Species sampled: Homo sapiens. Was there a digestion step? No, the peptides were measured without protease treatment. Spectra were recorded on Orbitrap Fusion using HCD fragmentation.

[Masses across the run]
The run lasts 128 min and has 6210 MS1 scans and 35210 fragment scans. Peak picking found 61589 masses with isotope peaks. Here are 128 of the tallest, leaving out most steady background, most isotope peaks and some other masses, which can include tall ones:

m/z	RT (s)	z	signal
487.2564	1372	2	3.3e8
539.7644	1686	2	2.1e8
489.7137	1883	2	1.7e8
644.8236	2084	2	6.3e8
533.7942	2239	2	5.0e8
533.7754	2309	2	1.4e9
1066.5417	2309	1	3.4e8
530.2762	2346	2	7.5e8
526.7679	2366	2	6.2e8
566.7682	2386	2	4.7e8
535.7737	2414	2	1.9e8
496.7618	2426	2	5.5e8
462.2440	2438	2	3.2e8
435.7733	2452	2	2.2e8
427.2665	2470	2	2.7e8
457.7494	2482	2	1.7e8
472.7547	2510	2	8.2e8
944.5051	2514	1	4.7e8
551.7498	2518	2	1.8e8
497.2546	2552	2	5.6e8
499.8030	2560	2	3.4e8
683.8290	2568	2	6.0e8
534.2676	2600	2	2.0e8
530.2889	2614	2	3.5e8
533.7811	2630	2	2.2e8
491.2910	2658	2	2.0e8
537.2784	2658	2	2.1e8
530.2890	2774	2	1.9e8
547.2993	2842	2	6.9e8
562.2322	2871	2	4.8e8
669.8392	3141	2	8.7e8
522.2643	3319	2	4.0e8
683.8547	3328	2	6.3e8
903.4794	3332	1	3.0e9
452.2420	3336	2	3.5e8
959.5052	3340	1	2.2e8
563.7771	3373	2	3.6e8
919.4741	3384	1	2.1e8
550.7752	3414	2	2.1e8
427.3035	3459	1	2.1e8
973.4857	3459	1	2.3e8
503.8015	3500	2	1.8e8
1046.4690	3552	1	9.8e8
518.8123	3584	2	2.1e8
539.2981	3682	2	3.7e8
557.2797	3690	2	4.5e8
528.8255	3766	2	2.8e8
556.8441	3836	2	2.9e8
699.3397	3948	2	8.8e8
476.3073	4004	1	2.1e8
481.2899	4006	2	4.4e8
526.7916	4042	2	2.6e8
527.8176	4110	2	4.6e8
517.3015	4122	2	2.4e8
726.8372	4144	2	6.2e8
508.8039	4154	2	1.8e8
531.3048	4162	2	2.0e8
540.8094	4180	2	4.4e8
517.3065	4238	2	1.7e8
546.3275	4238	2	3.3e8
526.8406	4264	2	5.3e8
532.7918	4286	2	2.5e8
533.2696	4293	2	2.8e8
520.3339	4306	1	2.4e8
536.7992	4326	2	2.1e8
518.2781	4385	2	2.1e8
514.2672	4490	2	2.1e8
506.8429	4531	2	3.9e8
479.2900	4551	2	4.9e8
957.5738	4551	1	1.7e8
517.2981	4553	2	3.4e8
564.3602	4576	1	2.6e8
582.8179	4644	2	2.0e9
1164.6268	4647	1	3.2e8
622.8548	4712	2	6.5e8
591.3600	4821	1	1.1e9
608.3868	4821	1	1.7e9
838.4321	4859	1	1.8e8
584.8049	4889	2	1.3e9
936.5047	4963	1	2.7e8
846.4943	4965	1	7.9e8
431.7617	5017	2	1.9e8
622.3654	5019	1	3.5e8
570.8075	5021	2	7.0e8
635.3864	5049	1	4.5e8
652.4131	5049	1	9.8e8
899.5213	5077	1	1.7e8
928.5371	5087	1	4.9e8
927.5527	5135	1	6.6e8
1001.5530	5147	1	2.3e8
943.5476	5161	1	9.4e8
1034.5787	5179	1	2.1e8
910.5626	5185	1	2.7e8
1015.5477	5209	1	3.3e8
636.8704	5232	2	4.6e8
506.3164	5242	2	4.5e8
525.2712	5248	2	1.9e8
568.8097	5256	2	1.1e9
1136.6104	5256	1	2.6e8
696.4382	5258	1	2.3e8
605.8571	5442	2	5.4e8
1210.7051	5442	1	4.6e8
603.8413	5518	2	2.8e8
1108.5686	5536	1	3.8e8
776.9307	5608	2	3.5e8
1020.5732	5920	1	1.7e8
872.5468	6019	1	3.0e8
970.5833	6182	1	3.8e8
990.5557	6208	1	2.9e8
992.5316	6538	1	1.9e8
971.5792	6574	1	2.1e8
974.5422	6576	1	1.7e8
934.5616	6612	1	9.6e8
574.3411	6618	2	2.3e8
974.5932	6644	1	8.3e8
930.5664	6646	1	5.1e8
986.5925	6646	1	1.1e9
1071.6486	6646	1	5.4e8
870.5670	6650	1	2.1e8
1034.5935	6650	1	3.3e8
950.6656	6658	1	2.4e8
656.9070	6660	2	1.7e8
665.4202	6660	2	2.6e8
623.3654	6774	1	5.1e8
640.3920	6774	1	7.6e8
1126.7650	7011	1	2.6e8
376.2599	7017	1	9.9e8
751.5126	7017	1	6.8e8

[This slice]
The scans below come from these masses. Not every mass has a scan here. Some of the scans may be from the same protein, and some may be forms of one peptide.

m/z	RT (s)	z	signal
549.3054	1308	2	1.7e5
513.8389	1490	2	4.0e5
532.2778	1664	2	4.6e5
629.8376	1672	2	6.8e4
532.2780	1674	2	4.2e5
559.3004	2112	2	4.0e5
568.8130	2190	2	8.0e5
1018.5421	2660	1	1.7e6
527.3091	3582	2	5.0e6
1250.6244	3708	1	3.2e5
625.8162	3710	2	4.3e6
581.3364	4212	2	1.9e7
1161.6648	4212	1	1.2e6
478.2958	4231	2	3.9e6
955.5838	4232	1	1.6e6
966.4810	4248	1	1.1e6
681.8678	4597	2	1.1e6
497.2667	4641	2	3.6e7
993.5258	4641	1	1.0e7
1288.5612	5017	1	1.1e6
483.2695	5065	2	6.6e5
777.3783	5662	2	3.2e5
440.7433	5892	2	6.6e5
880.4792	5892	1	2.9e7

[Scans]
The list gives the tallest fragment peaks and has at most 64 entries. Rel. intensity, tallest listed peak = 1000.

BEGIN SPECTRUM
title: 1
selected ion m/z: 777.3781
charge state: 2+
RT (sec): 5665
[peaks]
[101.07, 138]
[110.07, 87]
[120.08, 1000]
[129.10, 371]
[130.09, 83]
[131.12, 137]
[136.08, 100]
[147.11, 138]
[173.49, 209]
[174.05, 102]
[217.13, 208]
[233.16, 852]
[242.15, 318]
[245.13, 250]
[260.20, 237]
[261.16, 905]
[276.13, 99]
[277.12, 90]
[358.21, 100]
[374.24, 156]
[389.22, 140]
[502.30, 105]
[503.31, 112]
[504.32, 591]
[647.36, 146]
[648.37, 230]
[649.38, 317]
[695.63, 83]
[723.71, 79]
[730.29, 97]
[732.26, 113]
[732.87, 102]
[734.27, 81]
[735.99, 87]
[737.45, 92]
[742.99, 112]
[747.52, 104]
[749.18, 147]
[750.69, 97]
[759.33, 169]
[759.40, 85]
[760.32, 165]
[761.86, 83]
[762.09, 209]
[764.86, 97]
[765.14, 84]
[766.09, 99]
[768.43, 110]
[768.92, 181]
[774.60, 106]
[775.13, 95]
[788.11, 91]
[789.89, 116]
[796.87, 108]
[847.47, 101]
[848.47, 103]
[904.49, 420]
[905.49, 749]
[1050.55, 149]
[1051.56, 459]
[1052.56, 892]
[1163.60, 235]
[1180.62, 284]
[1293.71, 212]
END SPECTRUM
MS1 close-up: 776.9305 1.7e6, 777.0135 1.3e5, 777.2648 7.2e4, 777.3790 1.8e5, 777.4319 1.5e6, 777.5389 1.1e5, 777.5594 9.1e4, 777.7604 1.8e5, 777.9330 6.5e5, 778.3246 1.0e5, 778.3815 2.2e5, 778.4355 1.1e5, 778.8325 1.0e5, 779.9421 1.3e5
Sequence: unidentified

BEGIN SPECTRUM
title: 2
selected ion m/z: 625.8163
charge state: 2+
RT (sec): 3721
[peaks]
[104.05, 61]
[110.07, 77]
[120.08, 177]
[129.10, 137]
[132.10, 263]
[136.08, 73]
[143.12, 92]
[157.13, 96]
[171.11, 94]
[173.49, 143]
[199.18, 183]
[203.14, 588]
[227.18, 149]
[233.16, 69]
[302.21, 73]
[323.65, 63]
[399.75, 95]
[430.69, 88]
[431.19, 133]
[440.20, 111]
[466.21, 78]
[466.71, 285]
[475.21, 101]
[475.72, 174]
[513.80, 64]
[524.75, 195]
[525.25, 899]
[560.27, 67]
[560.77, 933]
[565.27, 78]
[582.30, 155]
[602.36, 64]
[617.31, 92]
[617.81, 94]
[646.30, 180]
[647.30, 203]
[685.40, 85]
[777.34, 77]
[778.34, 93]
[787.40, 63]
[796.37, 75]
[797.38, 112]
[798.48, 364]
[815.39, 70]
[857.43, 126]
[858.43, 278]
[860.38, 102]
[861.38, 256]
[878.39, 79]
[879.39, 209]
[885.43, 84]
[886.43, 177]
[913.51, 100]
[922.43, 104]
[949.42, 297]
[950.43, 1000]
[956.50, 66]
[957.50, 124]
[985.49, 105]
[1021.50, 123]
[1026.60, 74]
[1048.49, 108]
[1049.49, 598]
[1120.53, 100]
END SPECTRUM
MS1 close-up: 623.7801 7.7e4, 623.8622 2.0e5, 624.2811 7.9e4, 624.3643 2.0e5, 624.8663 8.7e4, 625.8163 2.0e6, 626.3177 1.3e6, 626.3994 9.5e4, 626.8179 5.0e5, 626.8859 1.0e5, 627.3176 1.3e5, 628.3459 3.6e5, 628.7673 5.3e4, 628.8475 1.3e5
Sequence: RLM[+15.9949]NDMTAVAL
Estimated confidence: 99%
Source protein: Heat shock protein 105 kDa (HSPH1, Q92598)
Peak labels: 104.05 [imm(M)] | 132.10 [y1] | 203.14 [y2] | 302.21 [y3] | 323.65 [b5 2+] | 430.69 [b7-H2O 2+] | 466.21 [b8-H2O 2+] | 475.21 [b8 2+] | 524.75 [b9 2+] | 560.27 [b10 2+] | 582.30 [b5-CH4SO] | 646.30 [b5] | 777.34 [b6] | 860.38 [b7-H2O] | 878.39 [b7] | 885.43 [b8-CH4SO] | 949.42 [b8] | 1048.49 [b9]

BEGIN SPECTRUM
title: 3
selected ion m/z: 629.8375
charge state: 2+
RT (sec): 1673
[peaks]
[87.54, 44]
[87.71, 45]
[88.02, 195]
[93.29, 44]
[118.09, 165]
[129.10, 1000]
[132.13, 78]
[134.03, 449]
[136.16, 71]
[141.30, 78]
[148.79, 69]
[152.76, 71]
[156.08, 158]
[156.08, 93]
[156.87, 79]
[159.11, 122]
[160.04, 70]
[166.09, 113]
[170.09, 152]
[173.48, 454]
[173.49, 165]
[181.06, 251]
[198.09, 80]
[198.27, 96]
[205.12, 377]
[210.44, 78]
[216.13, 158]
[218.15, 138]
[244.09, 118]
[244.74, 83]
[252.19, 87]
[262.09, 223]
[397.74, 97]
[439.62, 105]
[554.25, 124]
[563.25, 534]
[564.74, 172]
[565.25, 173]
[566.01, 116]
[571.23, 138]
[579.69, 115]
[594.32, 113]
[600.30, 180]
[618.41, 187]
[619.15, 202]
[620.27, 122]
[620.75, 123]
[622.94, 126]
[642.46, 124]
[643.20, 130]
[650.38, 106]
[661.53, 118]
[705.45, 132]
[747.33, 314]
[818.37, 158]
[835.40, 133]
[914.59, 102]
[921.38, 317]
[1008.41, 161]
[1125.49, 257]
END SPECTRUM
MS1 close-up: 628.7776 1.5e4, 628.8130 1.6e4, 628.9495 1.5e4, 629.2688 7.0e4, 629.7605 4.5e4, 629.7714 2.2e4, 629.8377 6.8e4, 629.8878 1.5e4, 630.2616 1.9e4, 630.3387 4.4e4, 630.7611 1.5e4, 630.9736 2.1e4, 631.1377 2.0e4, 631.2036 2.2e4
Sequence: no reliable match

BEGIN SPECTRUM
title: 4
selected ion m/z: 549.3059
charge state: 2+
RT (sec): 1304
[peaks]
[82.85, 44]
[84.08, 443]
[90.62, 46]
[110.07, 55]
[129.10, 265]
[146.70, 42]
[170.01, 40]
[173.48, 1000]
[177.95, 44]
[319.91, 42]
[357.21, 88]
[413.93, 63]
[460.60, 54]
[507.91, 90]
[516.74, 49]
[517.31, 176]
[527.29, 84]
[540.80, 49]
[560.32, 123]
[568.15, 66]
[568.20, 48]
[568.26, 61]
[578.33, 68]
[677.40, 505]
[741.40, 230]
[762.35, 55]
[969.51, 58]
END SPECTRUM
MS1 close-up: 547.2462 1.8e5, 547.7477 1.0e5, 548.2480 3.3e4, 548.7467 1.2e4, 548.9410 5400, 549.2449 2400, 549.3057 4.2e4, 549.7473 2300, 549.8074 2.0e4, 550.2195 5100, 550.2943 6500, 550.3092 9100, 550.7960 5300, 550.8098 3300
Sequence: no reliable match

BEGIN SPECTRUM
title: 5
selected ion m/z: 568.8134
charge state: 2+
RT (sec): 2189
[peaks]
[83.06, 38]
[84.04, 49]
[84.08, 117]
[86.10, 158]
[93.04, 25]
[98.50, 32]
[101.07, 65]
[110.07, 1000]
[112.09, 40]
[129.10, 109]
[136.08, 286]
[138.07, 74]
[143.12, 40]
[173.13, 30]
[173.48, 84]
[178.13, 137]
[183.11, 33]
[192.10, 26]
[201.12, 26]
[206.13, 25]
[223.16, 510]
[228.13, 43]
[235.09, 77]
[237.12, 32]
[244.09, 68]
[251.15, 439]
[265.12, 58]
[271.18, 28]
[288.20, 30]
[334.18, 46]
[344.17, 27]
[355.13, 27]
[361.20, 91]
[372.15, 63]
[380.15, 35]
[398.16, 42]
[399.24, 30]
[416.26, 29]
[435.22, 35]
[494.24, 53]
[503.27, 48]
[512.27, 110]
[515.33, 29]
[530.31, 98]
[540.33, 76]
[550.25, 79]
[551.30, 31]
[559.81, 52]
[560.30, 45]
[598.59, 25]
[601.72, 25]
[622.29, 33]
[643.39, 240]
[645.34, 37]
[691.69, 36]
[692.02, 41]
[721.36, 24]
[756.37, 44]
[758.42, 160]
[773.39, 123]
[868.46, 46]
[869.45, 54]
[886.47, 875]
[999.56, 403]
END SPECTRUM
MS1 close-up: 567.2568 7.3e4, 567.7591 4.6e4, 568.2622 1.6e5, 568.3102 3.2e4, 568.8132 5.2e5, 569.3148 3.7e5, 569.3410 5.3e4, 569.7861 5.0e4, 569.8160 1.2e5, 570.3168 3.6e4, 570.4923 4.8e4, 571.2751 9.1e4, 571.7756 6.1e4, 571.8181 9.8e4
Sequence: HLQDQVQRL
Estimated confidence: 99%
Source protein: BLOC-3 complex member HPS1 (HPS1, Q92902)
Peak labels: 84.04 [imm(Q-NH3)] | 86.10 [imm(L/I)] | 101.07 [imm(Q)] | 110.07 [imm(H)] | 112.09 [imm(R-NH3)] | 223.16 [a2] | 228.13 [internal-QV] | 244.09 [internal-QD] | 251.15 [b2] | 271.18 [y2-NH3] | 288.20 [y2] | 361.20 [b3-H2O] | 372.15 [internal-QDQ] | 399.24 [y3-NH3] | 416.26 [y3] | 435.22 [y7-NH3 2+] | 494.24 [b4] | 503.27 [b8 2+] | 515.33 [y4] | 559.81 [precursor-H2O 2+] | 560.30 [precursor-NH3 2+] | 622.29 [b5] | 643.39 [y5] | 721.36 [b6] | 758.42 [y6] | 868.46 [y7-H2O] | 869.45 [y7-NH3] | 886.47 [y7] | 999.56 [y8]

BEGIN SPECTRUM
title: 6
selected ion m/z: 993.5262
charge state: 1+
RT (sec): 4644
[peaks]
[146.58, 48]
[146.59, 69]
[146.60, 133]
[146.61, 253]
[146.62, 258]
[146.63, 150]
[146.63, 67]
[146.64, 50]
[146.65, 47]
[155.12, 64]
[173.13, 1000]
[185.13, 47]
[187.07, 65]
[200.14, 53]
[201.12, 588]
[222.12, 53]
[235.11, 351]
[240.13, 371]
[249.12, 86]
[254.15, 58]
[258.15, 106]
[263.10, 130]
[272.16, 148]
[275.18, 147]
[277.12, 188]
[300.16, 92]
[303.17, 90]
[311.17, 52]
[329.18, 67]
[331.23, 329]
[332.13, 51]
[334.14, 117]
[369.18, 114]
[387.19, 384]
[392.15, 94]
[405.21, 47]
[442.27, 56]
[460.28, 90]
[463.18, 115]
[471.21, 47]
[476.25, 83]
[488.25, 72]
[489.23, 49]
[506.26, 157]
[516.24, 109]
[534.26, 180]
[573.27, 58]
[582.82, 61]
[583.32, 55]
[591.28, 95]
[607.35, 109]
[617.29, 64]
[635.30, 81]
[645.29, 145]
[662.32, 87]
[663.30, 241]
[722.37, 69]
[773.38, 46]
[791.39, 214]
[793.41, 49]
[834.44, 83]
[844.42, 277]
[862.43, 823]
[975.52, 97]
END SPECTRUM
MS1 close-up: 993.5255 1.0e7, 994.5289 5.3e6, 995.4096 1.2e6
Sequence: SLADFEKAL
Estimated confidence: 99%
Source protein: 26S proteasome non-ATPase regulatory subunit 11 (PSMD11, O00231)
Peak labels: 173.13 [a2] | 185.13 [y2-H2O] | 187.07 [internal-AD] | 200.14 [internal-KA] | 201.12 [b2] | 235.11 [internal-DF-CO] | 240.13 [internal-EK-H2O] | 249.12 [internal-FE-CO] | 258.15 [internal-EK] | 263.10 [internal-DF] | 272.16 [b3] | 277.12 [internal-FE] | 300.16 [internal-LAD] | 311.17 [internal-EKA-H2O] | 329.18 [internal-EKA] | 331.23 [y3] | 334.14 [internal-ADF] | 369.18 [b4-H2O] | 387.19 [b4] | 392.15 [internal-DFE] | 405.21 [internal-FEK] | 442.27 [y4-H2O] | 460.28 [y4] | 463.18 [internal-ADFE] | 476.25 [internal-FEKA] | 506.26 [a5] | 516.24 [b5-H2O] | 534.26 [b5] | 607.35 [y5] | 635.30 [a6] | 645.29 [b6-H2O] | 663.30 [b6] | 722.37 [y6] | 773.38 [b7-H2O] | 791.39 [b7] | 793.41 [y7] | 834.44 [a8] | 844.42 [b8-H2O] | 862.43 [b8] | 975.52 [precursor-H2O]

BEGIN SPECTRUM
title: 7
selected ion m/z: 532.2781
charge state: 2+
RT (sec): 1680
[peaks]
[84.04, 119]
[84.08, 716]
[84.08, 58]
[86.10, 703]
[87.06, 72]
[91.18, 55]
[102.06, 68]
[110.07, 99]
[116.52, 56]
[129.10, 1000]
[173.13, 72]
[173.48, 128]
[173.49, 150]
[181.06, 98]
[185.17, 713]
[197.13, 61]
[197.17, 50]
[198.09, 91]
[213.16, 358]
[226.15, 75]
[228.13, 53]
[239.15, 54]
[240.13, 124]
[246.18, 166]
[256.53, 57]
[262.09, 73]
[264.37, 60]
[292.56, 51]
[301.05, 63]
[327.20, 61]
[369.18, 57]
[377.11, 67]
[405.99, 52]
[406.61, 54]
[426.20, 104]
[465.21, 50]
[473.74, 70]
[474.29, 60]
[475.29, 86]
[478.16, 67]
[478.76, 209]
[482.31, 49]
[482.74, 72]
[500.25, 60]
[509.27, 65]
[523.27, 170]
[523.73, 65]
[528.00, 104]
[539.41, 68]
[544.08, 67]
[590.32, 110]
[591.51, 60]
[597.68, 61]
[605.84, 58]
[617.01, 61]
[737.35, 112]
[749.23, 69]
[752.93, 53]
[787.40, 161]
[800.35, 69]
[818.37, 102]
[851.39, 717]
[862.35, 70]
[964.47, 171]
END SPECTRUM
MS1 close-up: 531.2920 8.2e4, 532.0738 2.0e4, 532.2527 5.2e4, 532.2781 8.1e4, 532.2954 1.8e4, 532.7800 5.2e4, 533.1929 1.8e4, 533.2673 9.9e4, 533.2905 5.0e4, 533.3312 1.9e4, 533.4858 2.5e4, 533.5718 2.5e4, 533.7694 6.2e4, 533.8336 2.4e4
Sequence: VLNM[+15.9949]DTQKV
Estimated confidence: 99%
Source protein: Centlein (CNTLN, Q9NXG0)
Peak labels: 84.04 [imm(Q-NH3)] | 84.08 [imm(K-NH3)] | 86.10 [imm(L/I)] | 87.06 [imm(N)] | 185.17 [a2] | 213.16 [b2] | 228.13 [internal-LN] | 246.18 [y2] | 262.09 [internal-NM[+15.9949]] | 327.20 [b3] | 369.18 [y6 2+] | 377.11 [internal-NM[+15.9949]D] | 426.20 [y7 2+] | 473.74 [b8 2+] | 475.29 [y4] | 478.16 [internal-NM[+15.9949]DT] | 482.74 [y8 2+] | 523.27 [precursor-H2O 2+] | 590.32 [y5] | 737.35 [y6] | 787.40 [y7-CH4SO] | 818.37 [b7] | 851.39 [y7] | 964.47 [y8]

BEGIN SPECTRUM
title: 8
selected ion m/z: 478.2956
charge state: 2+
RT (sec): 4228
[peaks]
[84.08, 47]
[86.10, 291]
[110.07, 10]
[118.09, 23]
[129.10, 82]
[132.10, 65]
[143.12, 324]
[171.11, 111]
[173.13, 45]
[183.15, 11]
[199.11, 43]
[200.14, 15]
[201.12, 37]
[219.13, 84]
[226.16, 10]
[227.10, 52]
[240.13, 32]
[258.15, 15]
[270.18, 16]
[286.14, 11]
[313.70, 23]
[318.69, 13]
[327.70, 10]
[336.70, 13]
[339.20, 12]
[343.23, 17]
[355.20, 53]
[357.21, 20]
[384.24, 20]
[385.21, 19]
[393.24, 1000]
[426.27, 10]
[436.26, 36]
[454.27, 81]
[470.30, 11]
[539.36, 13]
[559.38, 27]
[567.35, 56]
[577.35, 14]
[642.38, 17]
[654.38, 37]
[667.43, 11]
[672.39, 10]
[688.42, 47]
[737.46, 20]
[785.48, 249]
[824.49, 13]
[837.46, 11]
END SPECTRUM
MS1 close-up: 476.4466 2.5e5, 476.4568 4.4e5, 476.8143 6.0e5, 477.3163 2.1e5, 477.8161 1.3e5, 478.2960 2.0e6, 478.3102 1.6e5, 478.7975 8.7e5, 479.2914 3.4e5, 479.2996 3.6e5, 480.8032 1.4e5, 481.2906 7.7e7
Sequence: GLPEKVLSL
Estimated confidence: 99%
Source protein: Large ribosomal subunit protein mL37 (MRPL37, Q9BZE1)
Peak labels: 84.08 [imm(K-NH3)] | 86.10 [imm(L/I)] | 132.10 [y1] | 143.12 [a2] | 171.11 [b2] | 199.11 [internal-PE-CO] | 201.12 [y2-H2O] | 219.13 [y2] | 227.10 [internal-PE] | 240.13 [internal-EK-H2O] | 258.15 [internal-EK] | 339.20 [internal-EKV-H2O] | 355.20 [internal-PEK] | 357.21 [internal-EKV] | 384.24 [y7-H2O 2+] | 393.24 [y7 2+] | 454.27 [internal-PEKV] | 470.30 [internal-EKVL] | 559.38 [y5] | 567.35 [internal-PEKVL] | 654.38 [internal-PEKVLS] | 688.42 [y6] | 737.46 [b7] | 785.48 [y7] | 824.49 [b8]

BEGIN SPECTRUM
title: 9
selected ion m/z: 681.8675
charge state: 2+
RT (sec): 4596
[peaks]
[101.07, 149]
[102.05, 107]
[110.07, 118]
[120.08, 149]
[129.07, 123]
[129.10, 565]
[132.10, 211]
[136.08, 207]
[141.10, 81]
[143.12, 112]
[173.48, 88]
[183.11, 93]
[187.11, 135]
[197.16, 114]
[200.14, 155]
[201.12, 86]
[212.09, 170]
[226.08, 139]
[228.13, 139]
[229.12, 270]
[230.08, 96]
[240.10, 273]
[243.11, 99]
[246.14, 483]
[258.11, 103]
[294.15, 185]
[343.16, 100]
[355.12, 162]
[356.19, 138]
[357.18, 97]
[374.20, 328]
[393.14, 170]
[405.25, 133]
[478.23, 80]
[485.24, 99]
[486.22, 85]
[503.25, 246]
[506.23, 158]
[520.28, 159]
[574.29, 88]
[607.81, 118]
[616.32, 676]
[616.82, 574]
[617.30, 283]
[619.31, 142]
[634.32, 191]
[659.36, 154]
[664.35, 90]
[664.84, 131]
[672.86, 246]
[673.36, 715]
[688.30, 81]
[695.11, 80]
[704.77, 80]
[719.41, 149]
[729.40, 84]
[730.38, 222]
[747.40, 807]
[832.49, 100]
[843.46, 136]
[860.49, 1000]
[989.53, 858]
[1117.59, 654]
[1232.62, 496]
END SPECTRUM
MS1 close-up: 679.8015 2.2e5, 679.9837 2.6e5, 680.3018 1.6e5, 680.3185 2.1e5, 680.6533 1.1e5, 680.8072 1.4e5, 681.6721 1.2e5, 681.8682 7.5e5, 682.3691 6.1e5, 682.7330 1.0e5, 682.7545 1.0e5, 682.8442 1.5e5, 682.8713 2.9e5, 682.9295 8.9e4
Sequence: KLYDNLLEQNL
Estimated confidence: 99%
Source protein: 26S proteasome non-ATPase regulatory subunit 11 (PSMD11, O00231)
Peak labels: 101.07 [imm(Q)] | 102.05 [imm(E)] | 132.10 [y1] | 136.08 [imm(Y)] | 228.13 [y2-H2O] | 229.12 [y2-NH3] | 230.08 [internal-DN] | 240.10 [internal-EQ-H2O] | 243.11 [internal-QN] | 246.14 [y2] | 258.11 [internal-EQ] | 343.16 [internal-DNL] | 356.19 [y3-H2O] | 357.18 [y3-NH3] | 374.20 [y3] | 393.14 [internal-YDN] | 405.25 [b3] | 485.24 [y4-H2O] | 486.22 [y4-NH3] | 503.25 [y4] | 506.23 [internal-LYDN] | 520.28 [b4] | 607.81 [b10-NH3 2+] | 634.32 [b5] | 672.86 [precursor-H2O 2+] | 673.36 [precursor-NH3 2+] | 719.41 [a6] | 730.38 [b6-NH3] | 747.40 [b6] | 832.49 [a7] | 843.46 [y7] | 860.49 [b7] | 989.53 [b8] | 1117.59 [b9]

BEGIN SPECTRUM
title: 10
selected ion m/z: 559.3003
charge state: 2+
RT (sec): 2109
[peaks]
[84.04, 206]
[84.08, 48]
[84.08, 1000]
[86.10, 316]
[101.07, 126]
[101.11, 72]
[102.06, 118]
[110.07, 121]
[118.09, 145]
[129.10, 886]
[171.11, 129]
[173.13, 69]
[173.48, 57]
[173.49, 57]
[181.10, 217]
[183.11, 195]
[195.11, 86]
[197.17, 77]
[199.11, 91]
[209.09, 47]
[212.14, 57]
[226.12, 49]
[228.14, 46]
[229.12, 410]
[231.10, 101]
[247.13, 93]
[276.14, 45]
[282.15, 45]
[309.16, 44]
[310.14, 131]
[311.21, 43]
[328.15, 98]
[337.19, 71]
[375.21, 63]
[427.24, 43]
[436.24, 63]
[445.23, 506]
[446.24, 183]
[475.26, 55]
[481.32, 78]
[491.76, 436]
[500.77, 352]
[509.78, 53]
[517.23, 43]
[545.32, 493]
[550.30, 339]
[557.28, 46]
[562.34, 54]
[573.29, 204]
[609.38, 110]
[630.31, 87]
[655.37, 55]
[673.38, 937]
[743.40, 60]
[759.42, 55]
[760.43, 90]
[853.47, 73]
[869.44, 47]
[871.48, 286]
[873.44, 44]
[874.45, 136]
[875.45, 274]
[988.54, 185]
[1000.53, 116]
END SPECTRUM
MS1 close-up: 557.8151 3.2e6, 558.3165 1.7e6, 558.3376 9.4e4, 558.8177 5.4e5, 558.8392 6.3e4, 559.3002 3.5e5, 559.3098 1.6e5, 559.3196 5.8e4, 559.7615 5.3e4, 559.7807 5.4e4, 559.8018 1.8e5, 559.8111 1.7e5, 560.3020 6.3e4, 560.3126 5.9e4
Sequence: KM[+15.9949]VAVQPTEV
Estimated confidence: 99%
Source protein: Proline and serine-rich protein 1 (PROSER1, Q86XN7)
Peak labels: 84.04 [imm(E-H2O)] | 84.08 [imm(K-NH3)] | 101.07 [imm(Q)] | 101.11 [a1] | 102.06 [imm(E)] | 118.09 [y1] | 171.11 [internal-VA] | 181.10 [internal-PT-H2O] | 199.11 [internal-PT] | 212.14 [b2-CH4SO] | 226.12 [internal-QP] | 228.14 [internal-VQ] | 229.12 [y2-H2O] | 231.10 [internal-TE] | 247.13 [y2] | 276.14 [b2] | 310.14 [internal-PTE-H2O] | 311.21 [b3-CH4SO] | 328.15 [internal-PTE] | 337.19 [b6 2+] | 375.21 [b3] | 427.24 [b8-H2O 2+] | 436.24 [b8 2+] | 445.23 [y4] | 446.24 [b4] | 481.32 [b5-CH4SO] | 491.76 [b9-H2O 2+] | 500.77 [b9 2+] | 545.32 [b5] | 550.30 [precursor-H2O 2+] | 573.29 [y5] | 609.38 [b6-CH4SO] | 655.37 [b6-H2O] | 673.38 [b6] | 743.40 [y7] | 853.47 [b8-H2O] | 871.48 [b8] | 1000.53 [b9]

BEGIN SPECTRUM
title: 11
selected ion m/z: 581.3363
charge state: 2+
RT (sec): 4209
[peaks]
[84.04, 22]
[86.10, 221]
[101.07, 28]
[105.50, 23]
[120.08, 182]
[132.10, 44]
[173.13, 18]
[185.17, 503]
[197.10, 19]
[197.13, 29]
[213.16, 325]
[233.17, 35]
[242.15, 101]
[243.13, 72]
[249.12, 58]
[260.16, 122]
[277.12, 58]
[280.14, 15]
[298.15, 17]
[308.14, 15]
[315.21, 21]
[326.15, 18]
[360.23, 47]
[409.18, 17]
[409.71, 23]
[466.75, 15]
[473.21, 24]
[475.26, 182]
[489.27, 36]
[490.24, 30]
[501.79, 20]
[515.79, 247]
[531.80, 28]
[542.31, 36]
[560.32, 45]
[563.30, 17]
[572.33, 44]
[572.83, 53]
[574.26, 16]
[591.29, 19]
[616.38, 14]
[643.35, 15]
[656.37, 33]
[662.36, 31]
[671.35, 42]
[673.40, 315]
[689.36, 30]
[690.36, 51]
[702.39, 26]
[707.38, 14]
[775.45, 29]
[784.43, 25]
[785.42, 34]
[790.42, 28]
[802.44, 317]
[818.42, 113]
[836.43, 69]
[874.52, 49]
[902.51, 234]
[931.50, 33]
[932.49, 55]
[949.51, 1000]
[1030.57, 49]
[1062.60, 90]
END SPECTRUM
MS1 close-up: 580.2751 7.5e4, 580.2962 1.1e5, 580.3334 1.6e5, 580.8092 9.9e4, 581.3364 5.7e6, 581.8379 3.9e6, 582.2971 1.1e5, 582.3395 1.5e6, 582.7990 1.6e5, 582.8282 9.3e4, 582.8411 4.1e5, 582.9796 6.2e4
Sequence: VLFEGRTVQL
Estimated confidence: 99%
Source protein: Cytosolic carboxypeptidase 1 (AGTPBP1, Q9UPW5)
Peak labels: 84.04 [imm(E-H2O)] | 86.10 [imm(L/I)] | 101.07 [imm(Q)] | 120.08 [imm(F)] | 132.10 [y1] | 185.17 [a2] | 213.16 [b2] | 242.15 [y2-H2O] | 243.13 [y2-NH3] | 249.12 [internal-FE-CO] | 260.16 [y2] | 277.12 [internal-FE] | 360.23 [b3] | 466.75 [y8-NH3 2+] | 475.26 [y8 2+] | 489.27 [b4] | 490.24 [internal-FEGR] | 515.79 [b9 2+] | 531.80 [y9 2+] | 572.33 [precursor-H2O 2+] | 572.83 [precursor-NH3 2+] | 616.38 [y5] | 656.37 [y6-NH3] | 673.40 [y6] | 702.39 [b6] | 784.43 [y7-H2O] | 802.44 [y7] | 874.52 [a8] | 902.51 [b8] | 931.50 [y8-H2O] | 932.49 [y8-NH3] | 949.51 [y8] | 1030.57 [b9] | 1062.60 [y9]

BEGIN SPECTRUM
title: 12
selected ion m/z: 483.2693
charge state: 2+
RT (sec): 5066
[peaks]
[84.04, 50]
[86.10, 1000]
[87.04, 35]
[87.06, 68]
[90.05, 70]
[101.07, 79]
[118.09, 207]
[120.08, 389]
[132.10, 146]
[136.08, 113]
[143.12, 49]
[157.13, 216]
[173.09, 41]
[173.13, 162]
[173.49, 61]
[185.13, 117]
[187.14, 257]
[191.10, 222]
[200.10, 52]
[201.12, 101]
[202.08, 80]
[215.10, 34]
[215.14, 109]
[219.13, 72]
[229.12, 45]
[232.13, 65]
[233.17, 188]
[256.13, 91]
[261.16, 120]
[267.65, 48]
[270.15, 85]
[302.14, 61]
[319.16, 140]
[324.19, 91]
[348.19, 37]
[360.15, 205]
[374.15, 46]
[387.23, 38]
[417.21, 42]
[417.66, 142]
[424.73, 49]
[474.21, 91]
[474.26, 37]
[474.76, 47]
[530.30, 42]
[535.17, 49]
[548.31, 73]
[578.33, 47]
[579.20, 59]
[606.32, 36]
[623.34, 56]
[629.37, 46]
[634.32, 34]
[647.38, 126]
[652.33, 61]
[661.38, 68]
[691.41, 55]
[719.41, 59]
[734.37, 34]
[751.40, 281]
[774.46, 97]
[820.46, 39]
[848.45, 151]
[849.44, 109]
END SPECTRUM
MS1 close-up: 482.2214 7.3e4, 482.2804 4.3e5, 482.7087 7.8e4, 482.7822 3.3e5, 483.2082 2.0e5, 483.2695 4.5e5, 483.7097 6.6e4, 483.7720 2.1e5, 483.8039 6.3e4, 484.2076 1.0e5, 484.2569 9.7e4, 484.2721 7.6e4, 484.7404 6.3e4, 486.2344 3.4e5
Sequence: FLSSLVSNV
Estimated confidence: 99%
Source protein: DNA-directed primase/polymerase protein (PRIMPOL, Q96LW4)
Peak labels: 86.10 [imm(L/I)] | 87.06 [imm(N)] | 118.09 [y1] | 120.08 [imm(F)] | 173.13 [internal-LS-CO] | 201.12 [internal-LS] | 202.08 [internal-SN] | 215.10 [y2-NH3] | 232.13 [y2] | 233.17 [a2] | 261.16 [b2] | 302.14 [y3-NH3] | 319.16 [y3] | 348.19 [b3] | 387.23 [internal-SSLV] | 417.21 [b4-H2O] | 474.26 [precursor-H2O 2+] | 474.76 [precursor-NH3 2+] | 530.30 [b5-H2O] | 548.31 [b5] | 629.37 [b6-H2O] | 647.38 [b6] | 820.46 [a8] | 848.45 [b8]

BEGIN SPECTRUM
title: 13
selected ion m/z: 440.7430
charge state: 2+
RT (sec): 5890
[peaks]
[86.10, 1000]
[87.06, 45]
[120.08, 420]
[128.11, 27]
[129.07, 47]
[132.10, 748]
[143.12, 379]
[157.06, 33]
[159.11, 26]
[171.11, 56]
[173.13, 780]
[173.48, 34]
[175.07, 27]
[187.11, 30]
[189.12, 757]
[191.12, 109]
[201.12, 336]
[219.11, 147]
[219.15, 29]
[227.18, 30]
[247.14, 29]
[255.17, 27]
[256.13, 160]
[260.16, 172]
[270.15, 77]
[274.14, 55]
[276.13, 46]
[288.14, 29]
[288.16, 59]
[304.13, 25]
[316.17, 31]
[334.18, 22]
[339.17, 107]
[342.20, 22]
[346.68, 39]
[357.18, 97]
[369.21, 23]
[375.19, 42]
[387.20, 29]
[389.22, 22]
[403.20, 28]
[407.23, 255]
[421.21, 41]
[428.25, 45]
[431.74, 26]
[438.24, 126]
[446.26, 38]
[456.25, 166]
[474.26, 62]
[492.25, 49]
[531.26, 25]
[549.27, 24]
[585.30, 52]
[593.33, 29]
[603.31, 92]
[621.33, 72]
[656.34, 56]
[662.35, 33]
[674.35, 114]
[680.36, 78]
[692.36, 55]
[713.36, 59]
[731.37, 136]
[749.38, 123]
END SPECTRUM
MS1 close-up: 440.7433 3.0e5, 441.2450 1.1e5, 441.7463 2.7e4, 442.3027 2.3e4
Sequence: SLSSVFAGL
Estimated confidence: 99%
Source protein: Proline and serine-rich protein 1 (PROSER1, Q86XN7)
Peak labels: 86.10 [imm(L/I)] | 120.08 [imm(F)] | 129.07 [internal-AG] | 132.10 [y1] | 157.06 [internal-SS-H2O] | 159.11 [internal-SV-CO] | 171.11 [y2-H2O] | 173.13 [a2] | 175.07 [internal-SS] | 187.11 [internal-SV] | 189.12 [y2] | 191.12 [internal-FA-CO] | 201.12 [b2] | 219.11 [internal-FA] | 219.15 [internal-VF-CO] | 247.14 [internal-VF] | 256.13 [internal-SSV-H2O] | 260.16 [y3] | 270.15 [b3-H2O] | 274.14 [internal-SSV] | 276.13 [internal-FAG] | 288.16 [b3] | 316.17 [internal-SVF-H2O] | 334.18 [internal-SVF] | 357.18 [b4-H2O] | 389.22 [y4-H2O] | 407.23 [y4] | 421.21 [internal-SSVF] | 431.74 [precursor-H2O 2+] | 446.26 [a5] | 456.25 [b5-H2O] | 474.26 [b5] | 593.33 [y6] | 603.31 [b6-H2O] | 621.33 [b6] | 662.35 [y7-H2O] | 674.35 [b7-H2O] | 680.36 [y7] | 692.36 [b7] | 731.37 [b8-H2O] | 749.38 [b8]

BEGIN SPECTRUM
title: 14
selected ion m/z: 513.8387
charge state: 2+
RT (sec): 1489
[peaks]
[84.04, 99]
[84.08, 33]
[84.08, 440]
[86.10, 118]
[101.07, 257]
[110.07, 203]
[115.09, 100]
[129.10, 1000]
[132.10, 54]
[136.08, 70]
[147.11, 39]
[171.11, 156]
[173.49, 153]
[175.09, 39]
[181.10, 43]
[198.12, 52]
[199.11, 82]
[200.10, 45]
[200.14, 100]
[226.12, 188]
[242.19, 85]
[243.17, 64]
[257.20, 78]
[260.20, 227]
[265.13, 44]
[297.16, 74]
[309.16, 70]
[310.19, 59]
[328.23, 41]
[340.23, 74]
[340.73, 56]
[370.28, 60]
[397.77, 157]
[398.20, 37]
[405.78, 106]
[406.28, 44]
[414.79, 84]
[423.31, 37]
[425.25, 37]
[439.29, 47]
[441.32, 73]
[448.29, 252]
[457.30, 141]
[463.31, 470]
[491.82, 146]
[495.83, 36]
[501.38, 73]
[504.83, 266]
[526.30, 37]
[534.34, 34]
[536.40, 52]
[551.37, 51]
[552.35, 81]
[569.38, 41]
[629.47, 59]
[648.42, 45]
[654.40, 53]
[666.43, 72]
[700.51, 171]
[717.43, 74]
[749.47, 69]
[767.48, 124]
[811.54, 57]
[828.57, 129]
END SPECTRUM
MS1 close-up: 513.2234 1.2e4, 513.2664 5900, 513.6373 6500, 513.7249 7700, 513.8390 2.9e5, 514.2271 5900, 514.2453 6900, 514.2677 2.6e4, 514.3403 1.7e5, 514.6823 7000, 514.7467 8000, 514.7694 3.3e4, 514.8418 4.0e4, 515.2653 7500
Sequence: TPQAKKIKL
Estimated confidence: 99%
Source protein: Nucleolar and coiled-body phosphoprotein 1 (NOLC1, Q14978)
Peak labels: 84.04 [imm(Q-NH3)] | 84.08 [imm(K-NH3)] | 86.10 [imm(L/I)] | 101.07 [imm(Q)] | 132.10 [y1] | 171.11 [a2] | 181.10 [b2-H2O] | 199.11 [b2] | 242.19 [y2-H2O] | 243.17 [y2-NH3] | 260.20 [y2] | 297.16 [internal-PQA] | 309.16 [b3-H2O] | 328.23 [internal-AKK] | 370.28 [internal-KKI] | 398.20 [b4] | 406.28 [y7-NH3 2+] | 414.79 [y7 2+] | 425.25 [internal-PQAK] | 439.29 [b8-H2O 2+] | 441.32 [internal-AKKI] | 448.29 [b8 2+] | 463.31 [y8 2+] | 501.38 [y4] | 504.83 [precursor-H2O 2+] | 526.30 [b5] | 629.47 [y5] | 654.40 [b6] | 666.43 [internal-PQAKKI] | 700.51 [y6] | 749.47 [b7-H2O] | 767.48 [b7] | 811.54 [y7-NH3] | 828.57 [y7]

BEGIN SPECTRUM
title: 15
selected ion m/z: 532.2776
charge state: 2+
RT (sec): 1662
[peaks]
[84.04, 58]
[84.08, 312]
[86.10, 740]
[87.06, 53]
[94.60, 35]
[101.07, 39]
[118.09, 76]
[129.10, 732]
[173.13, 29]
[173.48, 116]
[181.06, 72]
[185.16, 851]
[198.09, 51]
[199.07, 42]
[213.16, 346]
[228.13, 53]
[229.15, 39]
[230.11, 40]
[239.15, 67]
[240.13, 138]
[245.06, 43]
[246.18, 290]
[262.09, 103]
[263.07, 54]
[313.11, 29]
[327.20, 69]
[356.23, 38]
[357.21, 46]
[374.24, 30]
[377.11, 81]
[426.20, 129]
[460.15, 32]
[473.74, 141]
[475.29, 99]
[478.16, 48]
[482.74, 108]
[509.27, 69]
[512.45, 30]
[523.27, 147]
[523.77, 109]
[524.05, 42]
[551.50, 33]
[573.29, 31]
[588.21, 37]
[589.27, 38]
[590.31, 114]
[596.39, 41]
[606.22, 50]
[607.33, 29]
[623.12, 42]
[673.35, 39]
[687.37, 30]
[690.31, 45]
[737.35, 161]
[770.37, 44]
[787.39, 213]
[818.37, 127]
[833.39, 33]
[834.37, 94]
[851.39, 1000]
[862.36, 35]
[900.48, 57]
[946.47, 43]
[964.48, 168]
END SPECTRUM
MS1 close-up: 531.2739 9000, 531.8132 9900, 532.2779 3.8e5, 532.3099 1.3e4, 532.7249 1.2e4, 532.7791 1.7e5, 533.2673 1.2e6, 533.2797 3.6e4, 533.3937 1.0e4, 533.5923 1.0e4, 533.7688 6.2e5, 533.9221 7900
The same precursor as scan 7 and at about the same time. Recurring here: that scan's y2, y4, y5, y6, y7, y7 2+, y8 and y8 2+.
Sequence: VLNM[+15.9949]DTQKV
Estimated confidence: 99%
Source protein: Centlein (CNTLN, Q9NXG0)
Peak labels: 84.04 [imm(Q-NH3)] | 84.08 [imm(K-NH3)] | 86.10 [imm(L/I)] | 87.06 [imm(N)] | 101.07 [imm(Q)] | 118.09 [y1] | 185.16 [a2] | 213.16 [b2] | 228.13 [internal-LN] | 229.15 [y2-NH3] | 230.11 [internal-TQ] | 246.18 [y2] | 262.09 [internal-NM[+15.9949]] | 263.07 [internal-M[+15.9949]D] | 327.20 [b3] | 356.23 [y3-H2O] | 357.21 [y3-NH3] | 374.24 [y3] | 377.11 [internal-NM[+15.9949]D] | 426.20 [y7 2+] | 473.74 [b8 2+] | 475.29 [y4] | 478.16 [internal-NM[+15.9949]DT] | 482.74 [y8 2+] | 523.27 [precursor-H2O 2+] | 523.77 [precursor-NH3 2+] | 573.29 [y5-NH3] | 589.27 [b5] | 590.31 [y5] | 673.35 [y6-CH4SO] | 690.31 [b6] | 737.35 [y6] | 787.39 [y7-CH4SO] | 818.37 [b7] | 833.39 [y7-H2O] | 834.37 [y7-NH3] | 851.39 [y7] | 900.48 [y8-CH4SO] | 946.47 [b8] | 964.48 [y8]

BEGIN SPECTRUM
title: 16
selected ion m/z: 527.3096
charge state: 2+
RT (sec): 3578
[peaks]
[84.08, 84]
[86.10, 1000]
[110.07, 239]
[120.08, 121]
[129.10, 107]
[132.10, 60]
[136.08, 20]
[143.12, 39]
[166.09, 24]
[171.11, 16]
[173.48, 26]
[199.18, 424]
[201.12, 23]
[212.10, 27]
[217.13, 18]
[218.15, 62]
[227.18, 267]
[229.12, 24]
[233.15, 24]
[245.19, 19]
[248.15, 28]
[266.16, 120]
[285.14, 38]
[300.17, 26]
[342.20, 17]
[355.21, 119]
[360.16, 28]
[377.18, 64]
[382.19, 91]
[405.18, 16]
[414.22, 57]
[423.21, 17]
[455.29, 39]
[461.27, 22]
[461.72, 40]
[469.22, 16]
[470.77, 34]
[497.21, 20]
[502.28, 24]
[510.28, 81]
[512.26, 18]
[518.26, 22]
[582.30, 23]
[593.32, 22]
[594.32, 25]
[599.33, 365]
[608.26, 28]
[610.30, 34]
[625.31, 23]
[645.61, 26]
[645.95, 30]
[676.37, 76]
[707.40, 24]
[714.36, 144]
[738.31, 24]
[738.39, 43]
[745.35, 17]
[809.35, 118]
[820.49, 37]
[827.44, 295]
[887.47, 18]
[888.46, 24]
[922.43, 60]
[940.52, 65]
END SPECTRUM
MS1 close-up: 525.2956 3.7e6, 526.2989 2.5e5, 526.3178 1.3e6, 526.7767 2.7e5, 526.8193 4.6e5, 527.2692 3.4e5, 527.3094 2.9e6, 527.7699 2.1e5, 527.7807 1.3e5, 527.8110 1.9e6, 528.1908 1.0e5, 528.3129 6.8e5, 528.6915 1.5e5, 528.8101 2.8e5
Sequence: ILIDPFHKA
Estimated confidence: 99%
Source protein: Large ribosomal subunit protein eL15 (RPL15, P61313)
Peak labels: 84.08 [imm(K-NH3)] | 86.10 [imm(L/I)] | 110.07 [imm(H)] | 120.08 [imm(F)] | 199.18 [a2] | 201.12 [y2-NH3] | 218.15 [y2] | 227.18 [b2] | 229.12 [internal-ID] | 266.16 [internal-HK] | 285.14 [internal-FH] | 300.17 [y5 2+] | 342.20 [internal-LID] | 355.21 [y3] | 360.16 [internal-DPF] | 382.19 [internal-PFH] | 414.22 [y7 2+] | 455.29 [b4] | 470.77 [y8 2+] | 497.21 [internal-DPFH] | 502.28 [y4] | 510.28 [internal-PFHK] | 582.30 [y5-NH3] | 599.33 [y5] | 714.36 [y6] | 827.44 [y7] | 940.52 [y8]

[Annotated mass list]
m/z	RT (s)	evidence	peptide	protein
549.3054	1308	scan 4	unlabelled	-
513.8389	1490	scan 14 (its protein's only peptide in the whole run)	TPQAKKIKL	NOLC1 (rests on one peptide)
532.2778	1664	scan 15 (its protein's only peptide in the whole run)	VLNM[+15.9949]DTQKV	CNTLN (rests on one peptide)
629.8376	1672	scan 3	unlabelled	-
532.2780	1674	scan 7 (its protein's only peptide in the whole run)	VLNM[+15.9949]DTQKV	CNTLN (rests on one peptide)
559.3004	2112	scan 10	KM[+15.9949]VAVQPTEV	PROSER1
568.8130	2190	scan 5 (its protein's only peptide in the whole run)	HLQDQVQRL	HPS1 (rests on one peptide)
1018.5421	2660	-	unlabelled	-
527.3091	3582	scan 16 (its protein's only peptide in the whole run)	ILIDPFHKA	RPL15 (rests on one peptide)
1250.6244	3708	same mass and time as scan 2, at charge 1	RLM[+15.9949]NDMTAVAL	HSPH1
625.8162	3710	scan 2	RLM[+15.9949]NDMTAVAL	HSPH1
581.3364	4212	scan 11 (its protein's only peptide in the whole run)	VLFEGRTVQL	AGTPBP1 (rests on one peptide)
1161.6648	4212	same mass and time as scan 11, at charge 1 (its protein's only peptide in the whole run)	VLFEGRTVQL	AGTPBP1 (rests on one peptide)
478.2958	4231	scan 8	GLPEKVLSL	MRPL37
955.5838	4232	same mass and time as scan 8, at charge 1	GLPEKVLSL	MRPL37
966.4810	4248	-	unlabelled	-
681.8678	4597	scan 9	KLYDNLLEQNL	PSMD11
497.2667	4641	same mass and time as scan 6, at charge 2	SLADFEKAL	PSMD11
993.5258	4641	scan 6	SLADFEKAL	PSMD11
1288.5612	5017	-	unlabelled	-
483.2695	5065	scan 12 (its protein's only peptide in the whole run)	FLSSLVSNV	PRIMPOL (rests on one peptide)
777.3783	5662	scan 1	unlabelled	-
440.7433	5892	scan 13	SLSSVFAGL	PROSER1
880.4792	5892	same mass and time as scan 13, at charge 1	SLSSVFAGL	PROSER1

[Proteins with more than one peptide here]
- Scans 6 and 9: 2 peptides of 26S proteasome non-ATPase regulatory subunit 11 (PSMD11, O00231). These scans cover residues 298-306 and 325-335 of its 422 residues.
- Scans 10 and 13: 2 peptides of Proline and serine-rich protein 1 (PROSER1, Q86XN7). These scans cover residues 61-70 and 424-432 of its 944 residues.